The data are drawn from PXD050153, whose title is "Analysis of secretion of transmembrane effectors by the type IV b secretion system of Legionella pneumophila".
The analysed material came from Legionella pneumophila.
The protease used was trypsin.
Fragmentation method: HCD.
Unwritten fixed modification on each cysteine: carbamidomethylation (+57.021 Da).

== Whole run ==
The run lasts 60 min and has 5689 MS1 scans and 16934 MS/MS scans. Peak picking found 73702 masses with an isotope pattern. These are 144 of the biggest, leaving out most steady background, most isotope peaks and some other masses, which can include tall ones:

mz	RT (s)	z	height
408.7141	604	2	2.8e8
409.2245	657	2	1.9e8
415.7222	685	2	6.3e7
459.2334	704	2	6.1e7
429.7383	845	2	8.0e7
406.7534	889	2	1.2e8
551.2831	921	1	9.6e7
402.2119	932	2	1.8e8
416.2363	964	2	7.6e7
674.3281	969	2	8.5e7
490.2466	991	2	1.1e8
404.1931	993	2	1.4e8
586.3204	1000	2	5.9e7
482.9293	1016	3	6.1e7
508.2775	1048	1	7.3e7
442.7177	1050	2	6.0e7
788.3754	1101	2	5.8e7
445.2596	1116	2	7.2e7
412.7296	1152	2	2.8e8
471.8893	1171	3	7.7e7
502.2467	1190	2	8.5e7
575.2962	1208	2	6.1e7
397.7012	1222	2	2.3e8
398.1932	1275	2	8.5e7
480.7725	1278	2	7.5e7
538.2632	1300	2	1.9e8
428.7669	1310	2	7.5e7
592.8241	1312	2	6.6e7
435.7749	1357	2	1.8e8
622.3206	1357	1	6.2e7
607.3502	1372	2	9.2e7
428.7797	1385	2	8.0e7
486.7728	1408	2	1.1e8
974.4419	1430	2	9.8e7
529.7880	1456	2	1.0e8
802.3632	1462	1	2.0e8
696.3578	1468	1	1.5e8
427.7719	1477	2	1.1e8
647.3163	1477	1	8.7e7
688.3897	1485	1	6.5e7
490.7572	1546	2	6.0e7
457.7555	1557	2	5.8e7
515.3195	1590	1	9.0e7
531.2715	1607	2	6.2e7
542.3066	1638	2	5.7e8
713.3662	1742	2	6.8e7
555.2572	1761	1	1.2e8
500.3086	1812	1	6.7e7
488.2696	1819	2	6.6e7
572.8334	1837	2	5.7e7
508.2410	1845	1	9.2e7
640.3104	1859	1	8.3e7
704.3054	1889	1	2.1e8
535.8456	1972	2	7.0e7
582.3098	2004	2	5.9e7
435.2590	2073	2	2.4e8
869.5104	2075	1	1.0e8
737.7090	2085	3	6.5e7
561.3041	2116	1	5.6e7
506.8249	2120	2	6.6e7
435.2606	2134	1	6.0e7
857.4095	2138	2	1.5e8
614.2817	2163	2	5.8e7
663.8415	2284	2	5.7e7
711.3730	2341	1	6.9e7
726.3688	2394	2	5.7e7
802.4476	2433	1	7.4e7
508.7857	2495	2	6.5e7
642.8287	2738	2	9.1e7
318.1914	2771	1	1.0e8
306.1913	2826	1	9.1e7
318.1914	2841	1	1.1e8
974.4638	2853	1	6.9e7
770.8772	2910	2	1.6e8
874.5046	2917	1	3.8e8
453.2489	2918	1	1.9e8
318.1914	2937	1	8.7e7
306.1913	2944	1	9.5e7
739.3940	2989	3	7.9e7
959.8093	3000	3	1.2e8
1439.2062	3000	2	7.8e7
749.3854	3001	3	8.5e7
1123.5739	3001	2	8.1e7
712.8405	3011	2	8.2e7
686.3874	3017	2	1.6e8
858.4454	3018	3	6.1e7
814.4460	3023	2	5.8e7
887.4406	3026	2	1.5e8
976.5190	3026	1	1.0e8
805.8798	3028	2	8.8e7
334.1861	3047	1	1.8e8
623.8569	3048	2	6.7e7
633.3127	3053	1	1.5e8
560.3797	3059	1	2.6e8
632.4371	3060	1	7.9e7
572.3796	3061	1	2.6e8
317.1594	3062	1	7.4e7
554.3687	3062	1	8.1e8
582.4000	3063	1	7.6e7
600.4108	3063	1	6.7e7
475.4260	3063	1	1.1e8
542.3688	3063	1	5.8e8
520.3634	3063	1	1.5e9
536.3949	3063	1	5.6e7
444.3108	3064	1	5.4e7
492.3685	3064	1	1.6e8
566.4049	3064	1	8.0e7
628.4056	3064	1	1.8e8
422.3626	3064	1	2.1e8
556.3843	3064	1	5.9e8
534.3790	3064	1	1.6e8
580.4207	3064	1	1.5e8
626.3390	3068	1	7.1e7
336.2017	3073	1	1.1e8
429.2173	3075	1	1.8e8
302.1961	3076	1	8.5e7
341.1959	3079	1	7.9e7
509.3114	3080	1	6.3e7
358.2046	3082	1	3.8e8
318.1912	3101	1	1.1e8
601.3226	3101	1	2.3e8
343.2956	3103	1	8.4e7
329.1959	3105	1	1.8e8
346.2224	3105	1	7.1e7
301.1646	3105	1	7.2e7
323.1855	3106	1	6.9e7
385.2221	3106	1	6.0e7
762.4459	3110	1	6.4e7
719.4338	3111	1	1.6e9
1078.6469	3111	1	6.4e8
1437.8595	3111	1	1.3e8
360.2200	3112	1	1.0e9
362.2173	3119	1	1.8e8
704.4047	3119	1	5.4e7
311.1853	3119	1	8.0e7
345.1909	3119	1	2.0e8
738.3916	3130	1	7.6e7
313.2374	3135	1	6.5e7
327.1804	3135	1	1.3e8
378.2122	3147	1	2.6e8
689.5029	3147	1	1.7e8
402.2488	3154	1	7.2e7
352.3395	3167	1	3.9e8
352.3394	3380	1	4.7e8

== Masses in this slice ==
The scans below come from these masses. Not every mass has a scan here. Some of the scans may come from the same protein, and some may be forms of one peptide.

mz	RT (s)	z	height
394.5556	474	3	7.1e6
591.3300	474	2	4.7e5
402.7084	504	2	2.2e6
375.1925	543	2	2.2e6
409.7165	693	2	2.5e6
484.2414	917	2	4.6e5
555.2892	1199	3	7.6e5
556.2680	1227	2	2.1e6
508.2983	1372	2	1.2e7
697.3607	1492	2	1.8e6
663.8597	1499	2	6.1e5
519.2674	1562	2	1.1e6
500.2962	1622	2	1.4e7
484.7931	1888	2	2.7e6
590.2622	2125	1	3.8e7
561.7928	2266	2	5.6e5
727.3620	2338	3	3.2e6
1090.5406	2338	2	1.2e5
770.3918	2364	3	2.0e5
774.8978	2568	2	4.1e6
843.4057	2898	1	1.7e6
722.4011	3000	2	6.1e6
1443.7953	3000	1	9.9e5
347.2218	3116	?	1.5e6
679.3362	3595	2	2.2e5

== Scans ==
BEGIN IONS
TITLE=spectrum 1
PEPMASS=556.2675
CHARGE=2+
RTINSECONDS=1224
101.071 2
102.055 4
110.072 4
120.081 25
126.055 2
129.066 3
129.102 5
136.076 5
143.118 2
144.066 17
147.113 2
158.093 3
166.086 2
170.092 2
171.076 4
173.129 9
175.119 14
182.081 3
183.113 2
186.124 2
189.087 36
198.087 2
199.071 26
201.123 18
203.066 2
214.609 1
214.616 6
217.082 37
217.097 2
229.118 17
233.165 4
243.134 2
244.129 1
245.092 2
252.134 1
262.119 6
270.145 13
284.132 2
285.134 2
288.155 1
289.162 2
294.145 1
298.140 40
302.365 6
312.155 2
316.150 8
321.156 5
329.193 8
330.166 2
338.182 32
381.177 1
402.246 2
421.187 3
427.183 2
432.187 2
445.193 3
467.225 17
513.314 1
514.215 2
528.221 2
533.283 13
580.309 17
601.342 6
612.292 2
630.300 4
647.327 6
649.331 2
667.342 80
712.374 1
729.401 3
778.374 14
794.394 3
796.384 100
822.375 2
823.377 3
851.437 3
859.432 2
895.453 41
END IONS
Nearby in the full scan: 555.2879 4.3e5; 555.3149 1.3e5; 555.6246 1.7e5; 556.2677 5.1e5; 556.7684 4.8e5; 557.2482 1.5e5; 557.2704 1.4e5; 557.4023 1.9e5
Sequence: DTVESIEYR
Reliability: moderate, 65%
Next best: DTVESLEYR - very low, 35%
From: UPF0422 protein lpg2959 (lpg2959, Q5ZRC3) (or a close relative)
Ions assigned (top candidate): 102.055 is immonium E | 136.076 is immonium Y | 158.093 is y1-NH3 | 173.129 is internal TV-CO | 175.119 is y1 | 183.113 is internal TV-H2O | 189.087 is a2 | 199.071 is b2-H2O | 201.123 is internal TV | 217.082 is b2 | 229.118 is internal VE | 243.134 is internal IE | 288.155 is a3 | 298.140 is b3-H2O | 312.155 is internal TVE-H2O | 316.150 is b3 | 321.156 is y2-NH3 | 330.166 is internal TVE | 338.182 is y2 | 427.183 is b4-H2O | 445.193 is b4 | 467.225 is y3 | 514.215 is b5-H2O | 580.309 is y4 | 649.331 is y5-H2O | 667.342 is y5 | 778.374 is y6-H2O | 796.384 is y6 | 895.453 is y7
Another precursor seems to contribute: LQHQAEDLQAQLNR (3+, m/z 555.29): 289.162 is y2 | 402.246 is y3 | 601.342 is y5 | 729.401 is y6 | 822.375 is b7

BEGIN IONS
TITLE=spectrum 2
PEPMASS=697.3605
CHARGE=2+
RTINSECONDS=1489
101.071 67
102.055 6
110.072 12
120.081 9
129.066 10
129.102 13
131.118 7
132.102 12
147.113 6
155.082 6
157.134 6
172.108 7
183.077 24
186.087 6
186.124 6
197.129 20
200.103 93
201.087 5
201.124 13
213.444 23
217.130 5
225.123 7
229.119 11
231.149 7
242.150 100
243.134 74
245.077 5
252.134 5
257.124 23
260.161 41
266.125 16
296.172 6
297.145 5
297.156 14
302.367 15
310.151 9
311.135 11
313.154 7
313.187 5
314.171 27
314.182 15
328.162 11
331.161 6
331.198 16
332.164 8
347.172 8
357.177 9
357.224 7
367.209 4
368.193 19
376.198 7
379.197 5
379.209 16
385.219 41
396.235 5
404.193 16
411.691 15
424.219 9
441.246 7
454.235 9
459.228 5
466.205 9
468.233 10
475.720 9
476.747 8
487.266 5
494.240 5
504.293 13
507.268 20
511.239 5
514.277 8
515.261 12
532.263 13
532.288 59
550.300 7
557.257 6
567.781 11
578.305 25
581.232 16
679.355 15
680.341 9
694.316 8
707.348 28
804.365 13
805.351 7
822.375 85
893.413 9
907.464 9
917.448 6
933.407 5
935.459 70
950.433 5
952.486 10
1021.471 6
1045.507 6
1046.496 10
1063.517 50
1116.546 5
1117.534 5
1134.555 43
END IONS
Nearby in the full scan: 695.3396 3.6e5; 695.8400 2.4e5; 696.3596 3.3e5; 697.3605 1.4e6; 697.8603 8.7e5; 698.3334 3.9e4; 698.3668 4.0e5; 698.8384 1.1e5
Sequence: LQHQAEDLQAQL
Reliability: very high, 99%
From: UPF0422 protein lpg2959 (lpg2959, Q5ZRC3) (or a close relative)
Ions assigned: 101.071 is immonium Q | 102.055 is immonium E | 110.072 is immonium H | 132.102 is y1 | 172.108 is internal QA-CO | 183.077 is internal AE-H2O | 200.103 is internal QA | 201.087 is internal AE | 201.124 is internal DL-CO | 225.123 is b2-NH3 | 229.119 is internal DL | 242.150 is b2 | 243.134 is y2-NH3 | 245.077 is internal ED | 260.161 is y2 | 266.125 is internal QH | 313.187 is y3-H2O | 314.171 is y3-NH3 | 328.162 is internal QAQ | 331.198 is y3 | 357.177 is internal DLQ | 379.209 is b3 | 411.691 is b7 2+ | 441.246 is y4-H2O | 459.228 is b8-H2O 2+ | 466.205 is internal HQAE | 468.233 is b8 2+ | 507.268 is b4 | 532.263 is b9 2+ | 567.781 is b10 2+ | 578.305 is b5 | 679.355 is a6 | 707.348 is b6 | 804.365 is b7-H2O | 805.351 is b7-NH3 | 822.375 is b7 | 907.464 is a8 | 917.448 is b8-H2O | 935.459 is b8 | 1045.507 is b9-H2O | 1046.496 is b9-NH3 | 1063.517 is b9 | 1116.546 is b10-H2O | 1117.534 is b10-NH3 | 1134.555 is b10

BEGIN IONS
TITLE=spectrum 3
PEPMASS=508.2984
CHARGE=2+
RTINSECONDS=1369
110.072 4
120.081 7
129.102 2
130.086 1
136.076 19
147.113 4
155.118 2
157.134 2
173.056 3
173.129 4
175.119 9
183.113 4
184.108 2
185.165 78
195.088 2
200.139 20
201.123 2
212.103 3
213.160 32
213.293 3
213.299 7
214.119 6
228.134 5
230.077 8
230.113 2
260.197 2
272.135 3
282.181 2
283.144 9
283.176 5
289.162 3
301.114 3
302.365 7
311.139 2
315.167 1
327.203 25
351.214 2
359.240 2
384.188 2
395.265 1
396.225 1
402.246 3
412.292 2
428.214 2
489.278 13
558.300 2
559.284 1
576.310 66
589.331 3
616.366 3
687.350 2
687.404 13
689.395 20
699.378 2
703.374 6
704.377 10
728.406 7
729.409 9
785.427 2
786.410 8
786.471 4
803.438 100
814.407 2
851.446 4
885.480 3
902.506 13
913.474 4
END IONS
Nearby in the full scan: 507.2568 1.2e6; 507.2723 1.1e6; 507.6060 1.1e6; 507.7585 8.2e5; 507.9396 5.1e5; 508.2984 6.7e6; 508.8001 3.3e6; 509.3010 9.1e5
Sequence: IVNISSINR
Reliability: very high, 99%
From: UPF0422 protein lpg2959 (lpg2959, Q5ZRC3) (or a close relative)
Ions assigned: 173.129 is internal IS-CO | 175.119 is y1 | 183.113 is internal IS-H2O | 185.165 is a2 | 200.139 is internal NI-CO | 201.123 is internal IS | 213.160 is b2 | 214.119 is internal VN | 228.134 is internal NI | 272.135 is y2-NH3 | 289.162 is y2 | 315.167 is internal NIS | 327.203 is b3 | 402.246 is y3 | 489.278 is y4 | 558.300 is y5-H2O | 559.284 is y5-NH3 | 576.310 is y5 | 689.395 is y6 | 785.427 is y7-H2O | 786.410 is y7-NH3 | 803.438 is y7 | 885.480 is y8-NH3 | 902.506 is y8

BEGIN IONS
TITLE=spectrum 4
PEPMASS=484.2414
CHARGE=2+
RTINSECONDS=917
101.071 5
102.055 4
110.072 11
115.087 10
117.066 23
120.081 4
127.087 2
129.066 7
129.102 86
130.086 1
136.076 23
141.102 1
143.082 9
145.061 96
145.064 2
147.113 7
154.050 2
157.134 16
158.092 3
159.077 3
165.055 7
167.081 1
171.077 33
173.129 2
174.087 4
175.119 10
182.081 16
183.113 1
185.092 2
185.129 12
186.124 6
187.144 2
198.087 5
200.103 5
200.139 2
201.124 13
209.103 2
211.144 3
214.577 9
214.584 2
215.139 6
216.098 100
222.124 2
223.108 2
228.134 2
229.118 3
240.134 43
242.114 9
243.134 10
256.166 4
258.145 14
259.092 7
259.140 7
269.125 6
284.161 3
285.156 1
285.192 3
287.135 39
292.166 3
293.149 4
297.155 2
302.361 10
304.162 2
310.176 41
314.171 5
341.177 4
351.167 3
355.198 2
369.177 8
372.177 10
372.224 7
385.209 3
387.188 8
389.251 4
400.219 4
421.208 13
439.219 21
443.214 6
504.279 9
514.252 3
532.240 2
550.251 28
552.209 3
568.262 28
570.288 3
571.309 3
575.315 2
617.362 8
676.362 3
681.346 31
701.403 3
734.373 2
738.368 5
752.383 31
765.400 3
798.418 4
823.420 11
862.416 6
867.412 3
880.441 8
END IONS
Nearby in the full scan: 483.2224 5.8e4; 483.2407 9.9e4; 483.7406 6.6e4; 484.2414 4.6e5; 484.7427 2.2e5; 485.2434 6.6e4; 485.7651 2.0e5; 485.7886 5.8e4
Sequence: SGAAIEEKY
Reliability: very high, 99%
From: UPF0422 protein lpg2959 (lpg2959, Q5ZRC3) (or a close relative)
Ions assigned: 101.071 is internal GA-CO | 102.055 is immonium E | 115.087 is internal AA-CO | 117.066 is a2 | 129.066 is internal GA | 136.076 is immonium Y | 143.082 is internal AA | 145.061 is b2 | 157.134 is internal AI-CO | 182.081 is y1 | 185.129 is internal AI | 198.087 is b3-H2O | 200.103 is internal GAA | 215.139 is internal IE-CO | 216.098 is b3 | 240.134 is internal EK-H2O | 243.134 is internal IE | 256.166 is internal AAI | 258.145 is internal EK | 259.092 is internal EE | 259.140 is a4 | 269.125 is b4-H2O | 287.135 is b4 | 292.166 is y2-H2O | 293.149 is y2-NH3 | 310.176 is y2 | 314.171 is internal AIE | 341.177 is y5 2+ | 369.177 is internal EEK-H2O | 372.177 is internal IEE | 372.224 is a5 | 385.209 is internal AAIE | 387.188 is internal EEK | 400.219 is b5 | 421.208 is y3-H2O | 439.219 is y3 | 443.214 is internal AIEE | 550.251 is y4-H2O | 568.262 is y4 | 681.346 is y5 | 734.373 is y6-H2O | 752.383 is y6 | 823.420 is y7 | 880.441 is y8

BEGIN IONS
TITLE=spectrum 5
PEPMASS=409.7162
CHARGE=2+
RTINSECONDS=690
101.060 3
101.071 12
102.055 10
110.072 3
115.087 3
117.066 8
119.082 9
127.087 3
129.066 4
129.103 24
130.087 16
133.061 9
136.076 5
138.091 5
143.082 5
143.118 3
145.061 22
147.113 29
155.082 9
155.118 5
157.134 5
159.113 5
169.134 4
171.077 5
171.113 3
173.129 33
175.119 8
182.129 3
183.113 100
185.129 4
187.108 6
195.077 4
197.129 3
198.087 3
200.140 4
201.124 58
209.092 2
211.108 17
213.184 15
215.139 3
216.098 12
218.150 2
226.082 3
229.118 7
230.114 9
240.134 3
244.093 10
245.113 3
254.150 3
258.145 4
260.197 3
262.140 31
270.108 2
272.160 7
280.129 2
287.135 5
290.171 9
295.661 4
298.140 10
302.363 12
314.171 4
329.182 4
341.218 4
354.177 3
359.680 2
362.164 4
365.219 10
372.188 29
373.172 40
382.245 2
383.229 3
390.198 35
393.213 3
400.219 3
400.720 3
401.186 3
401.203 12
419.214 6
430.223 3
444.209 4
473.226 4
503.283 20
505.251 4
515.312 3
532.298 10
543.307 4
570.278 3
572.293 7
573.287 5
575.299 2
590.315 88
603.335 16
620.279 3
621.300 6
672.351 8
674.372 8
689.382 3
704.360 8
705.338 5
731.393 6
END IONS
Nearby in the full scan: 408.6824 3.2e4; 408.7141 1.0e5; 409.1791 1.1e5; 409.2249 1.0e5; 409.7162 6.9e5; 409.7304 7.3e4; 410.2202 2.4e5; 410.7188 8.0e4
Against scan 4, this peptide measures about 149.05 Da lighter. Recurring here: scan 4's b2, b3, b4 and b5. Moved by the same mass: that scan's y3 to 290.171 (y2 here), y4 to 419.214 (y3 here), y5 to 532.298 (y4 here), y6 to 603.335 (y5 here), y7 to 674.372 (y6 here).
Sequence: SGAAIEE[Methyl]K
Reliability: high, 90%
From: UPF0422 protein lpg2959 (lpg2959, Q5ZRC3) (or a close relative)
Ions assigned: 102.055 is immonium E | 117.066 is a2 | 129.103 is y1-H2O | 130.087 is y1-NH3 | 145.061 is b2 | 147.113 is y1 | 198.087 is b3-H2O | 216.098 is b3 | 272.160 is y2-H2O | 287.135 is b4 | 290.171 is y2 | 400.219 is b5 | 401.203 is p-NH3 2+ | 419.214 is y3 | 532.298 is y4 | 603.335 is y5 | 674.372 is y6 | 731.393 is y7

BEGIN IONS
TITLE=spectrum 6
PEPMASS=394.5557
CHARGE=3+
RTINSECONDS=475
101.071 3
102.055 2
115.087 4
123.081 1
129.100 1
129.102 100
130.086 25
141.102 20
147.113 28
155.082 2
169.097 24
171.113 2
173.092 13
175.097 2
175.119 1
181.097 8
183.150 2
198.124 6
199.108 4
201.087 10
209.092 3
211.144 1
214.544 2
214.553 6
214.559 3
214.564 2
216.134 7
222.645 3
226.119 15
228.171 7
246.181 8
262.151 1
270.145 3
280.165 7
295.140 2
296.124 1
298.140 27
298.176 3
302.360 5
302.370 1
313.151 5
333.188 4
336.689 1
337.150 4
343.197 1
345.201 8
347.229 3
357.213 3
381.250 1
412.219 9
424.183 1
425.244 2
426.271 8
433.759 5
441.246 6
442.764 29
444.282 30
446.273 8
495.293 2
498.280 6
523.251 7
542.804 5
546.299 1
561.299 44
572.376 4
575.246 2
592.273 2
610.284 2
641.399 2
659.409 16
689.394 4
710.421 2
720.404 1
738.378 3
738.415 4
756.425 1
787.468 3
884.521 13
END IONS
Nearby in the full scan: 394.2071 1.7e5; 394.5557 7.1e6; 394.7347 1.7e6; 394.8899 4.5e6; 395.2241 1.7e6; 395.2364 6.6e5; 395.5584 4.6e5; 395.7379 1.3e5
Sequence: PAEPQSKPTVK
Reliability: very high, 99%
From: UPF0422 protein lpg2959 (lpg2959, Q5ZRC3)
Ions assigned: 101.071 is immonium Q | 102.055 is immonium E | 129.102 is y1-H2O | 130.086 is y1-NH3 | 141.102 is a2 | 147.113 is y1 | 169.097 is b2 | 171.113 is internal PT-CO | 173.092 is internal AE-CO | 181.097 is internal PT-H2O | 198.124 is internal PQ-CO | 199.108 is internal PT | 201.087 is internal AE | 216.134 is internal SK | 222.645 is y4 2+ | 226.119 is internal PQ | 228.171 is y2-H2O | 246.181 is y2 | 270.145 is a3 | 280.165 is internal PTV-H2O | 295.140 is internal PQS-H2O | 298.140 is b3 | 298.176 is internal PTV | 313.151 is internal PQS | 347.229 is y3 | 426.271 is y4-H2O | 433.759 is y8-H2O 2+ | 441.246 is internal PQSK | 442.764 is y8 2+ | 444.282 is y4 | 498.280 is y9-H2O 2+ | 523.251 is b5 | 542.804 is y10 2+ | 572.376 is y5 | 592.273 is b6-H2O | 610.284 is b6 | 641.399 is y6-H2O | 659.409 is y6 | 738.378 is b7 | 787.468 is y7 | 884.521 is y8

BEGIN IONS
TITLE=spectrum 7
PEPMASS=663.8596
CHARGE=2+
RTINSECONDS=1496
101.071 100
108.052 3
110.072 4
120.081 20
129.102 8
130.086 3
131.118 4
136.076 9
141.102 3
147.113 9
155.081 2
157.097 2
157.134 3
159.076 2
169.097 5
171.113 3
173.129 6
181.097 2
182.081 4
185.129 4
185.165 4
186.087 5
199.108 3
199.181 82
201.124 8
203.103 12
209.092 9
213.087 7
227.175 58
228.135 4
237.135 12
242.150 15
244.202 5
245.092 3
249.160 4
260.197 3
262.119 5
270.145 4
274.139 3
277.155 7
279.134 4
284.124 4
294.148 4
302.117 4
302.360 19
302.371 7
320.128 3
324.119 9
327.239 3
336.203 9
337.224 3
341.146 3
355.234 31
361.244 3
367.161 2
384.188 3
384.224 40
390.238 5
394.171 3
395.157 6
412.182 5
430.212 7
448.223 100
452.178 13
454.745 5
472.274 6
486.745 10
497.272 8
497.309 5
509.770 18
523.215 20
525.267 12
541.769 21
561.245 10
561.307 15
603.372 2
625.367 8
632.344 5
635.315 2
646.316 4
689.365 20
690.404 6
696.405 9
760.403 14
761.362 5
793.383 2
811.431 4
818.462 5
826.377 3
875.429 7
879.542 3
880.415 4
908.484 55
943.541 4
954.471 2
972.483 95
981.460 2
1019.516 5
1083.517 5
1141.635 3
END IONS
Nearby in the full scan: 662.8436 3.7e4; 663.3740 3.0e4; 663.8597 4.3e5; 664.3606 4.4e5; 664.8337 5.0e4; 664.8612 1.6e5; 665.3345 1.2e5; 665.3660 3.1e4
Sequence: LLQPDAGALPGM[Oxidation]K
Reliability: very high, 99%
From: Methionine--tRNA ligase (metG, Q5ZRJ9)
Ions assigned: 101.071 is immonium Q | 129.102 is y1-H2O | 130.086 is y1-NH3 | 147.113 is y1 | 155.081 is internal PG | 157.134 is internal AL-CO | 185.129 is internal AL | 199.181 is a2 | 213.087 is internal PD | 227.175 is b2 | 242.150 is internal LQ | 284.124 is internal PDA | 294.148 is y2 | 302.117 is internal PGM[Oxidation] | 327.239 is a3 | 337.224 is b3-H2O | 341.146 is internal QPD | 355.234 is b3 | 384.224 is y4-CH4SO | 412.182 is internal QPDA | 430.212 is y4-H2O | 448.223 is y4 | 454.745 is y10-CH4SO 2+ | 486.745 is y10 2+ | 497.309 is y5-CH4SO | 525.267 is internal PDAGAL | 541.769 is y11-H2O 2+ | 561.307 is y5 | 625.367 is y7-CH4SO | 632.344 is y6 | 689.365 is y7 | 696.405 is y8-CH4SO | 760.403 is y8 | 811.431 is y9-CH4SO | 875.429 is y9 | 908.484 is y10-CH4SO | 954.471 is y10-H2O | 972.483 is y10 | 1083.517 is y11-NH3

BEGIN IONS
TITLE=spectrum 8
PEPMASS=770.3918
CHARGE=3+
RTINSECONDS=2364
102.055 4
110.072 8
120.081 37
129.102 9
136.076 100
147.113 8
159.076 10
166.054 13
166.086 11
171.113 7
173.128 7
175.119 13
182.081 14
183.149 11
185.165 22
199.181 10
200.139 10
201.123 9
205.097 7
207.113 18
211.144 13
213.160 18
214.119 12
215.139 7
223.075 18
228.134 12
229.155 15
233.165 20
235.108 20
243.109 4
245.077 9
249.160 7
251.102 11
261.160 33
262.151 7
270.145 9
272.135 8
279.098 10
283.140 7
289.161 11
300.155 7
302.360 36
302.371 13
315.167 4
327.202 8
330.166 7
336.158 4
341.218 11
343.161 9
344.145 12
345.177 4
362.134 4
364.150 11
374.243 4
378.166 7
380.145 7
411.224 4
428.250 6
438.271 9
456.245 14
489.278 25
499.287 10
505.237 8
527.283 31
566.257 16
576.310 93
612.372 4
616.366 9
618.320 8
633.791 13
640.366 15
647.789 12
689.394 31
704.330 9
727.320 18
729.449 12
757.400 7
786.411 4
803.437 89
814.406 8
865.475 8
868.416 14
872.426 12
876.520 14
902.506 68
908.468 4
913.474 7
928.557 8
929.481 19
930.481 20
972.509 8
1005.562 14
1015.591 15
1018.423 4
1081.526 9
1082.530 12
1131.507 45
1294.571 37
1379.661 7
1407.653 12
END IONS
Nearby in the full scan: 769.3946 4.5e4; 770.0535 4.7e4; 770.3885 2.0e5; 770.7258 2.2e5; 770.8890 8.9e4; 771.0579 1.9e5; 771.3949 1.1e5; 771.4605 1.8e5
Compared with scan 3, the neutral mass is about 1293.57 Da heavier. Shared peaks include that scan's y1, y2, y4, y5, y6, y7 and y8.
Sequence: LGDRPAFDGSDYIVNISSINR
Reliability: very high, 99%
From: UPF0422 protein lpg2959 (lpg2959, Q5ZRC3) (or a close relative)
Ions assigned: 120.081 is immonium F | 136.076 is immonium Y | 171.113 is b2 | 173.128 is internal IS-CO | 175.119 is y1 | 185.165 is internal IV-CO | 200.139 is internal NI-CO | 201.123 is internal IS | 213.160 is internal IV | 214.119 is internal VN | 228.134 is internal NI | 251.102 is internal DY-CO | 272.135 is y2-NH3 | 279.098 is internal DY | 289.161 is y2 | 315.167 is internal NIS | 327.202 is internal IVN | 489.278 is y4 | 566.257 is b11 2+ | 576.310 is y5 | 647.789 is b12 2+ | 689.394 is y6 | 704.330 is b13 2+ | 757.400 is b7 | 786.411 is y7-NH3 | 803.437 is y7 | 872.426 is b8 | 902.506 is y8 | 1015.591 is y9 | 1131.507 is b11 | 1294.571 is b12 | 1379.661 is a13 | 1407.653 is b13

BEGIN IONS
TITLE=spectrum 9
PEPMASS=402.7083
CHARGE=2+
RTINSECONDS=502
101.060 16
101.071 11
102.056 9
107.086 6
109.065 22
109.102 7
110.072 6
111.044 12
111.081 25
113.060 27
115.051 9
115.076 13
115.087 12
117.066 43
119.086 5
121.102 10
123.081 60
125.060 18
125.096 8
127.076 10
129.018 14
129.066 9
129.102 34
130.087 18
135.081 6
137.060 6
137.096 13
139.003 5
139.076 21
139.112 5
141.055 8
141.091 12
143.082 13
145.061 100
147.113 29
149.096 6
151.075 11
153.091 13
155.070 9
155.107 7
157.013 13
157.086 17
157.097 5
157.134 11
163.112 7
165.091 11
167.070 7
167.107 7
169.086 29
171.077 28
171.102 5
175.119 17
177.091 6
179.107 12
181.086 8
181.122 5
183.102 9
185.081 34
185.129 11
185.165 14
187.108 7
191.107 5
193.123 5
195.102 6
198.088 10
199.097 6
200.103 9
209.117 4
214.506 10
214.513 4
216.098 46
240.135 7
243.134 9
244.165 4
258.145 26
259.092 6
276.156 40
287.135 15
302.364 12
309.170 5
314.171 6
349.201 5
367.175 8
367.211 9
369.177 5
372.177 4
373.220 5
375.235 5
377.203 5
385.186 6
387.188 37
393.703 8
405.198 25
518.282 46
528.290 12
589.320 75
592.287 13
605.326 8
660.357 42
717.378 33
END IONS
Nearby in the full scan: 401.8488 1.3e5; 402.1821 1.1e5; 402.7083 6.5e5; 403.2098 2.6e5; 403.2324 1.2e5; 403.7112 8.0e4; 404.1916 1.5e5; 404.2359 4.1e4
Compared with scan 5, the neutral mass is about 14.02 Da lighter. The peaks in common include scan 5's b2, b3, b4 and y1. Shifted by that mass: scan 5's y2 to 276.156, y3 to 405.198, y4 to 518.282, y5 to 589.320, y6 to 660.357.
Sequence: SGAAIEEK
Reliability: very high, 99%
From: UPF0422 protein lpg2959 (lpg2959, Q5ZRC3) (or a close relative)
Ions assigned: 102.056 is immonium E | 117.066 is a2 | 129.102 is y1-H2O | 130.087 is y1-NH3 | 145.061 is b2 | 147.113 is y1 | 198.088 is b3-H2O | 200.103 is internal GAA | 216.098 is b3 | 258.145 is y2-H2O | 276.156 is y2 | 287.135 is b4 | 314.171 is internal AIE | 372.177 is internal IEE | 387.188 is y3-H2O | 393.703 is p-H2O 2+ | 405.198 is y3 | 518.282 is y4 | 589.320 is y5 | 660.357 is y6 | 717.378 is y7

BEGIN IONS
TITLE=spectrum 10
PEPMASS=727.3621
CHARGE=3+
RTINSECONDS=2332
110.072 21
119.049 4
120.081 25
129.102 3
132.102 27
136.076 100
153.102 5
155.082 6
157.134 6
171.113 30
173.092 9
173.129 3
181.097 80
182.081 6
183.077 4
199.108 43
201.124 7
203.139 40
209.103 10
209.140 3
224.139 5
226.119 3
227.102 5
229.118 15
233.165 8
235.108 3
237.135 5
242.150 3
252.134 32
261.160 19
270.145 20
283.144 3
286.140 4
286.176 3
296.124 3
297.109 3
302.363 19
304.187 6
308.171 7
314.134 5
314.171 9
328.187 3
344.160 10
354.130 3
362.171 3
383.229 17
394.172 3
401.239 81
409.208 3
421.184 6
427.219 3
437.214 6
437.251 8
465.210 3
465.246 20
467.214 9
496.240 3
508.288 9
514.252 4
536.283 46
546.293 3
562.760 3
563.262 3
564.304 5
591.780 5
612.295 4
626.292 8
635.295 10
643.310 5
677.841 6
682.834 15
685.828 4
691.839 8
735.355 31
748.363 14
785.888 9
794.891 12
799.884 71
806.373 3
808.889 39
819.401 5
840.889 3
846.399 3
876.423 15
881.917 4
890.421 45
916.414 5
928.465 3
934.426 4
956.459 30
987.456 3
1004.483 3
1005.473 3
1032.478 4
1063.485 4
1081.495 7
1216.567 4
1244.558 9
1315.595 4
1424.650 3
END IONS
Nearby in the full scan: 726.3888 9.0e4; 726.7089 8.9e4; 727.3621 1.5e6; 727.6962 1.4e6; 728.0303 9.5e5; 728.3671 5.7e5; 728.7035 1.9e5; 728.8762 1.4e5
Sequence: VEVHAPDAHPESISFYPTAL
Reliability: very high, 99%
From: UPF0422 protein lpg2959 (lpg2959, Q5ZRC3) (or a close relative)
Ions assigned: 110.072 is immonium H | 120.081 is immonium F | 132.102 is y1 | 136.076 is immonium Y | 155.082 is internal TA-H2O | 171.113 is internal PT-CO | 173.092 is internal TA | 181.097 is internal PT-H2O | 199.108 is internal PT | 201.124 is a2 | 203.139 is y2 | 209.103 is internal HA | 209.140 is internal VH-CO | 227.102 is internal PE | 229.118 is b2 | 235.108 is internal SF | 237.135 is internal VH | 252.134 is internal PTA-H2O | 270.145 is internal PTA | 286.176 is y3-H2O | 296.124 is internal PES-H2O | 304.187 is y3 | 308.171 is internal VHA | 314.134 is internal PES | 328.187 is b3 | 344.160 is internal YPT-H2O | 362.171 is internal YPT | 383.229 is y4-H2O | 401.239 is y4 | 421.184 is internal HAPD | 427.219 is internal PESI | 437.214 is internal EVHA | 437.251 is a4 | 465.246 is b4 | 508.288 is a5 | 514.252 is internal PESIS | 536.283 is b5 | 546.293 is y5-H2O | 564.304 is y5 | 591.780 is b11 2+ | 626.292 is b12-H2O 2+ | 635.295 is b12 2+ | 682.834 is b13-H2O 2+ | 691.839 is b13 2+ | 735.355 is b14 2+ | 748.363 is b7 | 799.884 is b15-H2O 2+ | 808.889 is b15 2+ | 819.401 is b8 | 890.421 is b16 2+ | 928.465 is a9 | 956.459 is b9

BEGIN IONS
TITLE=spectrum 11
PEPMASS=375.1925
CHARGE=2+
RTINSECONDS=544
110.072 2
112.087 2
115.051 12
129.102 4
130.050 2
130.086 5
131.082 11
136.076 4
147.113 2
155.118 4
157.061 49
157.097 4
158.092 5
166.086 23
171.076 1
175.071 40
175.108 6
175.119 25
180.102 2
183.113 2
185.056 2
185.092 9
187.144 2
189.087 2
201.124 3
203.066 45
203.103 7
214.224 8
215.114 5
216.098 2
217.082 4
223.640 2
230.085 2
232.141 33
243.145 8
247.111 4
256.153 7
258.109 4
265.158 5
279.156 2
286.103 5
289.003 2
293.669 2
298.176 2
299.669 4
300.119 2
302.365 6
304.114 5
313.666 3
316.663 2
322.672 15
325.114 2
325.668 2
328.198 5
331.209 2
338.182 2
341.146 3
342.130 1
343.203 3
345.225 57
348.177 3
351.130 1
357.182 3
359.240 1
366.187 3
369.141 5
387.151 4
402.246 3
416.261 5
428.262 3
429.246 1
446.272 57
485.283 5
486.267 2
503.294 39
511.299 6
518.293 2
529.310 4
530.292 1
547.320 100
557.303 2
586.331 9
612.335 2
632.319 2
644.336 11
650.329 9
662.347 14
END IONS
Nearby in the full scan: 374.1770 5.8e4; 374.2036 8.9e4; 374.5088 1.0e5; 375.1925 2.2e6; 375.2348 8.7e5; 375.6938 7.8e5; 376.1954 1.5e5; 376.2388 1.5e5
Sequence: SDTTLGR
Reliability: very high, 99%
From: UPF0422 protein lpg2959 (lpg2959, Q5ZRC3) (or a close relative)
Ions assigned: 112.087 is immonium R-NH3 | 158.092 is y1-NH3 | 175.071 is a2 | 175.108 is internal TT-CO | 175.119 is y1 | 185.056 is b2-H2O | 185.092 is internal TT-H2O | 189.087 is internal DT-CO | 203.066 is b2 | 203.103 is internal TT | 215.114 is y2-NH3 | 217.082 is internal DT | 223.640 is y4 2+ | 232.141 is y2 | 265.158 is y5-H2O 2+ | 286.103 is b3-H2O | 304.114 is b3 | 322.672 is y6-H2O 2+ | 328.198 is y3-NH3 | 345.225 is y3 | 366.187 is p-H2O 2+ | 387.151 is b4-H2O | 428.262 is y4-H2O | 429.246 is y4-NH3 | 446.272 is y4 | 529.310 is y5-H2O | 530.292 is y5-NH3 | 547.320 is y5 | 644.336 is y6-H2O | 662.347 is y6

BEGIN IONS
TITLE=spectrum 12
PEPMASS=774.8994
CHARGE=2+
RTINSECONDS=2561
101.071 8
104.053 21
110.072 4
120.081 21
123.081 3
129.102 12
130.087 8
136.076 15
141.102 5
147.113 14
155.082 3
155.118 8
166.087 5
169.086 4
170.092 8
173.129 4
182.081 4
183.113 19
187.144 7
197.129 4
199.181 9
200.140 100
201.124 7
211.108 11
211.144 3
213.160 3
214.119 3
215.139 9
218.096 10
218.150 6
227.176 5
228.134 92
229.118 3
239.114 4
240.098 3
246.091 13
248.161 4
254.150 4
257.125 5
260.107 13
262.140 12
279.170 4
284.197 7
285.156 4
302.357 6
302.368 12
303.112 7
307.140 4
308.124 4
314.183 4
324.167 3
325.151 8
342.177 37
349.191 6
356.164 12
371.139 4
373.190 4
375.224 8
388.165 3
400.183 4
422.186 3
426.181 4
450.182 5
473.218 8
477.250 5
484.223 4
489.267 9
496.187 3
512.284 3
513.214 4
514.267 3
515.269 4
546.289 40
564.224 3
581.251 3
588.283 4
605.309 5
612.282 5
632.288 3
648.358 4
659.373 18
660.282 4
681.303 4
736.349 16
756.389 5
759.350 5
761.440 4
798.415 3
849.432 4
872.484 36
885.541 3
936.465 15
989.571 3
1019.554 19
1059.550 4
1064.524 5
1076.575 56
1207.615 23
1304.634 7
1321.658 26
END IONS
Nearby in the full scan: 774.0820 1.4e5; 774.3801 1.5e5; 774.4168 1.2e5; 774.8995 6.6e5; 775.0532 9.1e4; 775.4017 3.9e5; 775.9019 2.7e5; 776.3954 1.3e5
Sequence: NLNMGFVNIGNLDK
Reliability: very high, 99%
From: UPF0422 protein lpg2959 (lpg2959, Q5ZRC3) (or a close relative)
Ions assigned: 104.053 is immonium M | 120.081 is immonium F | 129.102 is y1-H2O | 130.087 is y1-NH3 | 147.113 is y1 | 200.140 is a2 | 201.124 is internal LD-CO | 211.108 is b2-NH3 | 214.119 is internal VN | 218.096 is internal NM-CO | 228.134 is b2 | 229.118 is internal LD | 246.091 is internal NM | 262.140 is y2 | 285.156 is internal NIG | 303.112 is internal NMG | 314.183 is a3 | 324.167 is b3-H2O | 325.151 is b3-NH3 | 342.177 is b3 | 375.224 is y3 | 400.183 is internal GNLD | 450.182 is internal NMGF | 473.218 is b4 | 489.267 is y4 | 513.214 is b5-NH3 | 546.289 is y5 | 659.373 is y6 | 660.282 is b6-NH3 | 756.389 is y7-NH3 | 759.350 is b7-NH3 | 872.484 is y8 | 1019.554 is y9 | 1059.550 is y10-NH3 | 1076.575 is y10 | 1207.615 is y11 | 1304.634 is y12-NH3 | 1321.658 is y12

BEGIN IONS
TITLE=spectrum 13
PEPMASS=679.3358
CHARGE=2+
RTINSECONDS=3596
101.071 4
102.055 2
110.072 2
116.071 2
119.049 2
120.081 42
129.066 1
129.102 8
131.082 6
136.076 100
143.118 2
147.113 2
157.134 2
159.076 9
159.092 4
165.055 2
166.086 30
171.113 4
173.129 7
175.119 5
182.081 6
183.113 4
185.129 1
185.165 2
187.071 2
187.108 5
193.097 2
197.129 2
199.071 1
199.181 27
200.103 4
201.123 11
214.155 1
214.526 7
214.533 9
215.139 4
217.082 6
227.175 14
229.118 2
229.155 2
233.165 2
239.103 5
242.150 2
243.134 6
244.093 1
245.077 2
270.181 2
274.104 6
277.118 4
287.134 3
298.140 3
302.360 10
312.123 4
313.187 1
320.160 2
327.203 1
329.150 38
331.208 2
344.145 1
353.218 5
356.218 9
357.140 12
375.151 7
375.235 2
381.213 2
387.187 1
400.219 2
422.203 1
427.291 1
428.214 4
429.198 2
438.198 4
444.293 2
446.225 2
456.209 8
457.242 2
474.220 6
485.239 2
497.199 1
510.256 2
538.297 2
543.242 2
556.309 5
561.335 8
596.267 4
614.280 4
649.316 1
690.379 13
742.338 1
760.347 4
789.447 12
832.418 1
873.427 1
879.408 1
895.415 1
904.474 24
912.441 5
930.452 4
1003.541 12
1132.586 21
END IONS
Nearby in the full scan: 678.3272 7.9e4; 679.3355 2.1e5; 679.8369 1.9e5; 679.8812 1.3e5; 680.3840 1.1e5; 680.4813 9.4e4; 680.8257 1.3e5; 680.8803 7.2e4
Sequence: SADTVSAQIGVYF
Reliability: very high, 99%
From: UPF0422 protein lpg2959 (lpg2959, Q5ZRC3)
Ions assigned: 101.071 is immonium Q | 120.081 is immonium F | 131.082 is a2 | 136.076 is immonium Y | 143.118 is internal IG-CO | 159.076 is b2 | 166.086 is y1 | 171.113 is internal IG | 173.129 is internal TV-CO | 183.113 is internal TV-H2O | 187.071 is internal AD | 187.108 is internal VS | 199.071 is internal DT-H2O | 200.103 is internal AQ | 201.123 is internal TV | 214.155 is internal QI-CO | 217.082 is internal DT | 242.150 is internal QI | 270.181 is internal IGV | 274.104 is b3 | 287.134 is internal SAQ | 313.187 is internal AQI | 320.160 is internal GVY | 329.150 is y2 | 357.140 is b4-H2O | 375.151 is b4 | 387.187 is internal ADTV | 400.219 is internal SAQI | 428.214 is y3 | 446.225 is a5 | 456.209 is b5-H2O | 474.220 is b5 | 485.239 is y4 | 543.242 is b6-H2O | 614.280 is b7-H2O | 742.338 is b8-H2O | 760.347 is b8 | 873.427 is b9 | 912.441 is b10-H2O | 930.452 is b10

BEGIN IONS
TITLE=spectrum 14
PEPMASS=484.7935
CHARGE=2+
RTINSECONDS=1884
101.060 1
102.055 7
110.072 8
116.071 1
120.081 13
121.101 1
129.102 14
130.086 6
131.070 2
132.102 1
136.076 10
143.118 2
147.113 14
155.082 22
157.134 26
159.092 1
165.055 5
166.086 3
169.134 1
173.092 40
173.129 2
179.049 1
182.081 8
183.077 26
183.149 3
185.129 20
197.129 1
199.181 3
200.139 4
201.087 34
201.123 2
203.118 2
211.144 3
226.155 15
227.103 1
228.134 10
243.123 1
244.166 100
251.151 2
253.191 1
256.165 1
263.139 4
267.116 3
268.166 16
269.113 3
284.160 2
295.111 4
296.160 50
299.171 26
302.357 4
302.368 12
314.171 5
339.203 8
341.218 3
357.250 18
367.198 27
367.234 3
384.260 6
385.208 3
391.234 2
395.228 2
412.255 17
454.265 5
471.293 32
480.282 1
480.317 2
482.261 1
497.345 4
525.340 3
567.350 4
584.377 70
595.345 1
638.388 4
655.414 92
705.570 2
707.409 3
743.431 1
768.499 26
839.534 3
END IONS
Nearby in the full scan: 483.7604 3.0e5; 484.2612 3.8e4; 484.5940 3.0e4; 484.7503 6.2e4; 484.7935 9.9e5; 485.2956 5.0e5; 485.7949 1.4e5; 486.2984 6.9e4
Sequence: EALALNLPK
Reliability: very high, 99%
From: UPF0422 protein lpg2959 (lpg2959, Q5ZRC3) (or a close relative)
Ions assigned: 102.055 is a1 | 129.102 is y1-H2O | 130.086 is y1-NH3 | 147.113 is y1 | 157.134 is internal AL-CO | 173.092 is a2 | 183.077 is b2-H2O | 183.149 is internal LP-CO | 185.129 is internal AL | 200.139 is internal LN-CO | 201.087 is b2 | 211.144 is internal LP | 226.155 is y2-H2O | 228.134 is internal LN | 244.166 is y2 | 256.165 is internal ALA | 296.160 is b3-H2O | 299.171 is internal ALN | 314.171 is b3 | 341.218 is internal LNL | 357.250 is y3 | 367.198 is b4-H2O | 385.208 is b4 | 412.255 is internal LALN | 454.265 is y4-NH3 | 471.293 is y4 | 480.282 is b5-H2O | 567.350 is y5-NH3 | 584.377 is y5 | 638.388 is y6-NH3 | 655.414 is y6 | 707.409 is b7-H2O | 768.499 is y7 | 839.534 is y8

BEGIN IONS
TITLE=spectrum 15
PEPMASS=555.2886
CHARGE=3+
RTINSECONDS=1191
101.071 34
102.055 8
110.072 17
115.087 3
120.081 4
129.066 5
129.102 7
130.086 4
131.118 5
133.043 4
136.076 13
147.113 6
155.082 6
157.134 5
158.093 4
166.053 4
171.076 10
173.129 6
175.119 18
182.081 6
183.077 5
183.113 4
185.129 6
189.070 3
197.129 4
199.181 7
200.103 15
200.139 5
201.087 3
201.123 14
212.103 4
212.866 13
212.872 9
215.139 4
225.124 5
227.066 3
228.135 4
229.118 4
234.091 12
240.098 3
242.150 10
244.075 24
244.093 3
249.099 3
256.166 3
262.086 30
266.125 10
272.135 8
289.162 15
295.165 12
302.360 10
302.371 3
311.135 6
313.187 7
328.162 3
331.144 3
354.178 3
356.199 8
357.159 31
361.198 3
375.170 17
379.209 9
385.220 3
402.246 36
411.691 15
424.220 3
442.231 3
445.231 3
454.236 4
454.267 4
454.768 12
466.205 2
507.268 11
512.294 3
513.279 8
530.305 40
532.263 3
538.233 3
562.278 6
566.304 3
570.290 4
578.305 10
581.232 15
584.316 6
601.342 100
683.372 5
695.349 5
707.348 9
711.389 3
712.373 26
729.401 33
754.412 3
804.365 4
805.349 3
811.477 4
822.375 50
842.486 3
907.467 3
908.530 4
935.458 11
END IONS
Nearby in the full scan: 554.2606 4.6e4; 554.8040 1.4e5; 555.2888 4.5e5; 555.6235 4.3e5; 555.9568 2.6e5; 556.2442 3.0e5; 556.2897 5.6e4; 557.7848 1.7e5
Against scan 2, the neutral mass is about 270.14 Da heavier. Shared peaks include that scan's b3, b4, b5, b6, b7, b7 2+, b8 and b9 2+. Shifted by that mass: that scan's y1 to 402.246 (y3 here), y2 to 530.305 (y4 here), y3 to 601.342 (y5 here).
Sequence: LQHQAEDLQAQLNR
Reliability: very high, 99%
From: UPF0422 protein lpg2959 (lpg2959, Q5ZRC3) (or a close relative)
Ions assigned: 101.071 is immonium Q | 102.055 is immonium E | 110.072 is immonium H | 158.093 is y1-NH3 | 175.119 is y1 | 183.077 is internal AE-H2O | 200.103 is internal QA | 200.139 is internal LN-CO | 201.087 is internal AE | 201.123 is internal DL-CO | 225.124 is b2-NH3 | 228.135 is internal LN | 229.118 is internal DL | 242.150 is b2 | 266.125 is internal QH | 272.135 is y2-NH3 | 289.162 is y2 | 313.187 is internal LQA | 328.162 is internal QAQ | 354.178 is b6 2+ | 361.198 is b3-H2O | 379.209 is b3 | 385.220 is y3-NH3 | 402.246 is y3 | 411.691 is b7 2+ | 466.205 is internal HQAE | 507.268 is b4 | 512.294 is y4-H2O | 513.279 is y4-NH3 | 530.305 is y4 | 532.263 is b9 2+ | 570.290 is y10-H2O 2+ | 578.305 is b5 | 584.316 is y5-NH3 | 601.342 is y5 | 707.348 is b6 | 712.373 is y6-NH3 | 729.401 is y6 | 804.365 is b7-H2O | 805.349 is b7-NH3 | 822.375 is b7 | 842.486 is y7 | 907.467 is a8 | 935.458 is b8

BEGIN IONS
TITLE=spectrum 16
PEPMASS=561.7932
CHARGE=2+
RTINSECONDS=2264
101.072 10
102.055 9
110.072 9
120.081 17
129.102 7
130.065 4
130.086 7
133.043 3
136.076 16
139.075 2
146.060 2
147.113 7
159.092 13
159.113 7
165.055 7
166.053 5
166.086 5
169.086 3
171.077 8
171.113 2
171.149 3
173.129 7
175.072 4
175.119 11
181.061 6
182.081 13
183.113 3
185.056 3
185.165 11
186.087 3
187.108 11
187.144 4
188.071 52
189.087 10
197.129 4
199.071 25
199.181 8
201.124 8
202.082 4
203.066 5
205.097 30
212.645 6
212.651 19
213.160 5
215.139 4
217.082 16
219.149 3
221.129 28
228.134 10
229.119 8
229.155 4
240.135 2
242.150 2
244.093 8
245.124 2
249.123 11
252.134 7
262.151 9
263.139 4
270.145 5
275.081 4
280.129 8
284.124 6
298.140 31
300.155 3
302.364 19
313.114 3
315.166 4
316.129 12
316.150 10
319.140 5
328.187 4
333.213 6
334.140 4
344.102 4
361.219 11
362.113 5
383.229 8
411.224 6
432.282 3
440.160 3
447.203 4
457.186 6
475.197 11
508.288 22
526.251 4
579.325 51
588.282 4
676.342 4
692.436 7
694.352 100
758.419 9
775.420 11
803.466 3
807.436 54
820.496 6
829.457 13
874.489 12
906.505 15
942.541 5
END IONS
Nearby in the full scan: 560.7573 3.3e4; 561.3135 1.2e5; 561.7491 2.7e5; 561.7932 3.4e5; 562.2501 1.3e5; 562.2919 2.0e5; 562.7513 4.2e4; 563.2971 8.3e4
Sequence: ESVIDAFVSR
Reliability: very high, 99%
From: Methionine--tRNA ligase (metG, Q5ZRJ9)
Ions assigned: 102.055 is a1 | 120.081 is immonium F | 175.119 is y1 | 189.087 is a2 | 199.071 is b2-H2O | 217.082 is b2 | 245.124 is y2-NH3 | 262.151 is y2 | 298.140 is b3-H2O | 300.155 is internal IDA | 316.150 is b3 | 328.187 is internal VID | 334.140 is internal DAF | 361.219 is y3 | 411.224 is b4-H2O | 508.288 is y4 | 526.251 is b5-H2O | 579.325 is y5 | 676.342 is y6-H2O | 694.352 is y6 | 807.436 is y7 | 906.505 is y8

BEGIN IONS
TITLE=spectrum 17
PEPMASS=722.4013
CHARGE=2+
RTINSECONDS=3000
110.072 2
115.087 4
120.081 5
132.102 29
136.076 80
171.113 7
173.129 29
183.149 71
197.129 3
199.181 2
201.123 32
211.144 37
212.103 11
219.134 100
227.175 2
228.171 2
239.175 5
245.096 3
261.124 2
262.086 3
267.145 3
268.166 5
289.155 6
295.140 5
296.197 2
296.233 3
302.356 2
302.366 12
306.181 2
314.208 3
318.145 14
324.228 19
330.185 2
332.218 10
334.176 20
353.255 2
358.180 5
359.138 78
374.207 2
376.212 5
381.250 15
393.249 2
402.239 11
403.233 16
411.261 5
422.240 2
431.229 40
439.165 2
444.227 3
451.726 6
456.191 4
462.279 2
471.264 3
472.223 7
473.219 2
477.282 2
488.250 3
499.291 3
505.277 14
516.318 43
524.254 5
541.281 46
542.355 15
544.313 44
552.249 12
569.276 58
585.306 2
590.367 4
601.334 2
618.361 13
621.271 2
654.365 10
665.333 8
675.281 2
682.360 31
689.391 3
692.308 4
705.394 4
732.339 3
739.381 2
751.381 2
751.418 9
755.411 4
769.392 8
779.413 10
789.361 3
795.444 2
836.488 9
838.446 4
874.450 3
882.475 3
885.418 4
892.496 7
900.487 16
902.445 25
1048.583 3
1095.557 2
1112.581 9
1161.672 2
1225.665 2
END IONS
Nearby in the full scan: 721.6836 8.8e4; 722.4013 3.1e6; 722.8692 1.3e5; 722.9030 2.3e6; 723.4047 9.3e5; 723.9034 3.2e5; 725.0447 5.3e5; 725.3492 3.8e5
Sequence: IGYPIPNM[Oxidation]PIISL
Reliability: very high, 99%
From: UPF0422 protein lpg2959 (lpg2959, Q5ZRC3) (or a close relative)
Ions assigned: 132.102 is y1 | 136.076 is immonium Y | 171.113 is b2 | 201.123 is y2-H2O | 219.134 is y2 | 306.181 is a3 | 314.208 is y3-H2O | 318.145 is internal GYP | 324.228 is internal PII | 332.218 is y3 | 334.176 is b3 | 358.180 is internal M[Oxidation]PI | 359.138 is internal PNM[Oxidation] | 374.207 is internal YPI | 403.233 is a4 | 411.261 is internal PIIS | 422.240 is internal PIPN | 431.229 is b4 | 456.191 is internal PNM[Oxidation]P | 471.264 is internal YPIP | 472.223 is internal IPNM[Oxidation] | 516.318 is a5 | 542.355 is y5 | 544.313 is b5 | 569.276 is internal PIPNM[Oxidation] | 682.360 is internal PNM[Oxidation]PII | 689.391 is y6 | 755.411 is b7 | 836.488 is y8-CH4SO | 838.446 is b8-CH4SO | 874.450 is a8 | 882.475 is y8-H2O | 885.418 is b8-NH3 | 900.487 is y8 | 902.445 is b8 | 1048.583 is b10-CH4SO | 1095.557 is b10-NH3 | 1112.581 is b10 | 1161.672 is b11-CH4SO | 1225.665 is b11

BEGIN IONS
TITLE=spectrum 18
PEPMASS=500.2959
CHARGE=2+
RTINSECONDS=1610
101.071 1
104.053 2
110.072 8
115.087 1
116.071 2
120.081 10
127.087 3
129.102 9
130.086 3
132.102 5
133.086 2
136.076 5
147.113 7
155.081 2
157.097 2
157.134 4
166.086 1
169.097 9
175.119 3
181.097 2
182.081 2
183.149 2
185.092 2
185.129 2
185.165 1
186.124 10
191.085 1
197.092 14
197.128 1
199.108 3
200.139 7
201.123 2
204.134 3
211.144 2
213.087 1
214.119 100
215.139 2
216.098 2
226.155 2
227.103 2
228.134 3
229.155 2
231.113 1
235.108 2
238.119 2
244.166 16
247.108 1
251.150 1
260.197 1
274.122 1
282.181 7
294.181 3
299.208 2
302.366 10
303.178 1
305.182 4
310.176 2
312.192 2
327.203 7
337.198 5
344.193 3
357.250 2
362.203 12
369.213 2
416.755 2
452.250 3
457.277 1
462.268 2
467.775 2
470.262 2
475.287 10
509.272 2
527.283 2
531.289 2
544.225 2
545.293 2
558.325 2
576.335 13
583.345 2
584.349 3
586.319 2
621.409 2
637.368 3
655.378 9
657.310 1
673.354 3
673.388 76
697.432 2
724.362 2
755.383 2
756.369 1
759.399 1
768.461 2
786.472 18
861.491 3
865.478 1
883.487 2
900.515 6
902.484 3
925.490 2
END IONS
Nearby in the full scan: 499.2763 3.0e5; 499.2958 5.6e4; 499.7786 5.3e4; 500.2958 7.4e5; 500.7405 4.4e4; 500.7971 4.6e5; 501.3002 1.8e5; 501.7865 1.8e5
Sequence: VNLPTLGTGK
Reliability: very high, 99%
From: UPF0422 protein lpg2959 (lpg2959, Q5ZRC3) (or a close relative)
Ions assigned: 129.102 is y1-H2O | 130.086 is y1-NH3 | 147.113 is y1 | 181.097 is internal PT-H2O | 183.149 is internal LP-CO | 186.124 is a2 | 197.092 is b2-NH3 | 197.128 is internal TL-H2O | 199.108 is internal PT | 200.139 is internal NL-CO | 204.134 is y2 | 211.144 is internal LP | 214.119 is b2 | 215.139 is internal TL | 216.098 is internal GTG | 228.134 is internal NL | 294.181 is internal LPT-H2O | 299.208 is a3 | 305.182 is y3 | 310.176 is b3-NH3 | 312.192 is internal LPT | 327.203 is b3 | 337.198 is y7 2+ | 344.193 is y4-H2O | 362.203 is y4 | 369.213 is internal PTLG | 457.277 is y5-H2O | 470.262 is internal PTLGT | 475.287 is y5 | 527.283 is internal PTLGTG | 558.325 is y6-H2O | 576.335 is y6 | 655.378 is y7-H2O | 673.388 is y7 | 768.461 is y8-H2O | 786.472 is y8 | 883.487 is y9-NH3 | 900.515 is y9

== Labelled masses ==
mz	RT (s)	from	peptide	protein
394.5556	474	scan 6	PAEPQSKPTVK	lpg2959
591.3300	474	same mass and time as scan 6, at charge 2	PAEPQSKPTVK	lpg2959
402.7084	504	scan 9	SGAAIEEK	lpg2959 (or a close relative)
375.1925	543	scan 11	SDTTLGR	lpg2959 (or a close relative)
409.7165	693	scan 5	SGAAIEE[Methyl]K	lpg2959 (or a close relative)
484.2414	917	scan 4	SGAAIEEKY	lpg2959 (or a close relative)
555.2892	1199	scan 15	LQHQAEDLQAQLNR	lpg2959 (or a close relative)
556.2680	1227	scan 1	DTVESIEYR (I or L uncertain)	lpg2959 (or a close relative)
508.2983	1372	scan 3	IVNISSINR	lpg2959 (or a close relative)
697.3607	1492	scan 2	LQHQAEDLQAQL	lpg2959 (or a close relative)
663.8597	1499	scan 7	LLQPDAGALPGM[Oxidation]K	metG
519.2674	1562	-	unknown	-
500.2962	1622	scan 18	VNLPTLGTGK	lpg2959 (or a close relative)
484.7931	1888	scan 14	EALALNLPK	lpg2959 (or a close relative)
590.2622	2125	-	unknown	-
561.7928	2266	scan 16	ESVIDAFVSR	metG
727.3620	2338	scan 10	VEVHAPDAHPESISFYPTAL	lpg2959 (or a close relative)
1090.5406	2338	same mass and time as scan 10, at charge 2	VEVHAPDAHPESISFYPTAL	lpg2959 (or a close relative)
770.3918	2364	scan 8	LGDRPAFDGSDYIVNISSINR	lpg2959 (or a close relative)
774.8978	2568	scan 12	NLNMGFVNIGNLDK	lpg2959 (or a close relative)
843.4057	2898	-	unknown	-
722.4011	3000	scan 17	IGYPIPNM[Oxidation]PIISL	lpg2959 (or a close relative)
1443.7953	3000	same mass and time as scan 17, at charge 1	IGYPIPNM[Oxidation]PIISL	lpg2959 (or a close relative)
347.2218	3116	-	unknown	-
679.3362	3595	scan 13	SADTVSAQIGVYF	lpg2959

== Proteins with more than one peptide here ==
- Scans 1, 2, 3, 4, 5, 6, 8, 9, 10, 11, 12, 13, 14, 15, 17 and 18: 15 peptides of UPF0422 protein lpg2959 (lpg2959, Q5ZRC3). These scans cover residues 32-45, 68-87, 92-111, 132-152, 170-182, 247-260, 319-325, 458-466, 480-488 and 508-530 of its 530 residues. 13 of the peptides could also come from a close relative.
- Scans 7 and 16: 2 peptides of Methionine--tRNA ligase (metG, Q5ZRJ9). These scans cover residues 424-433 and 656-668 of its 670 residues.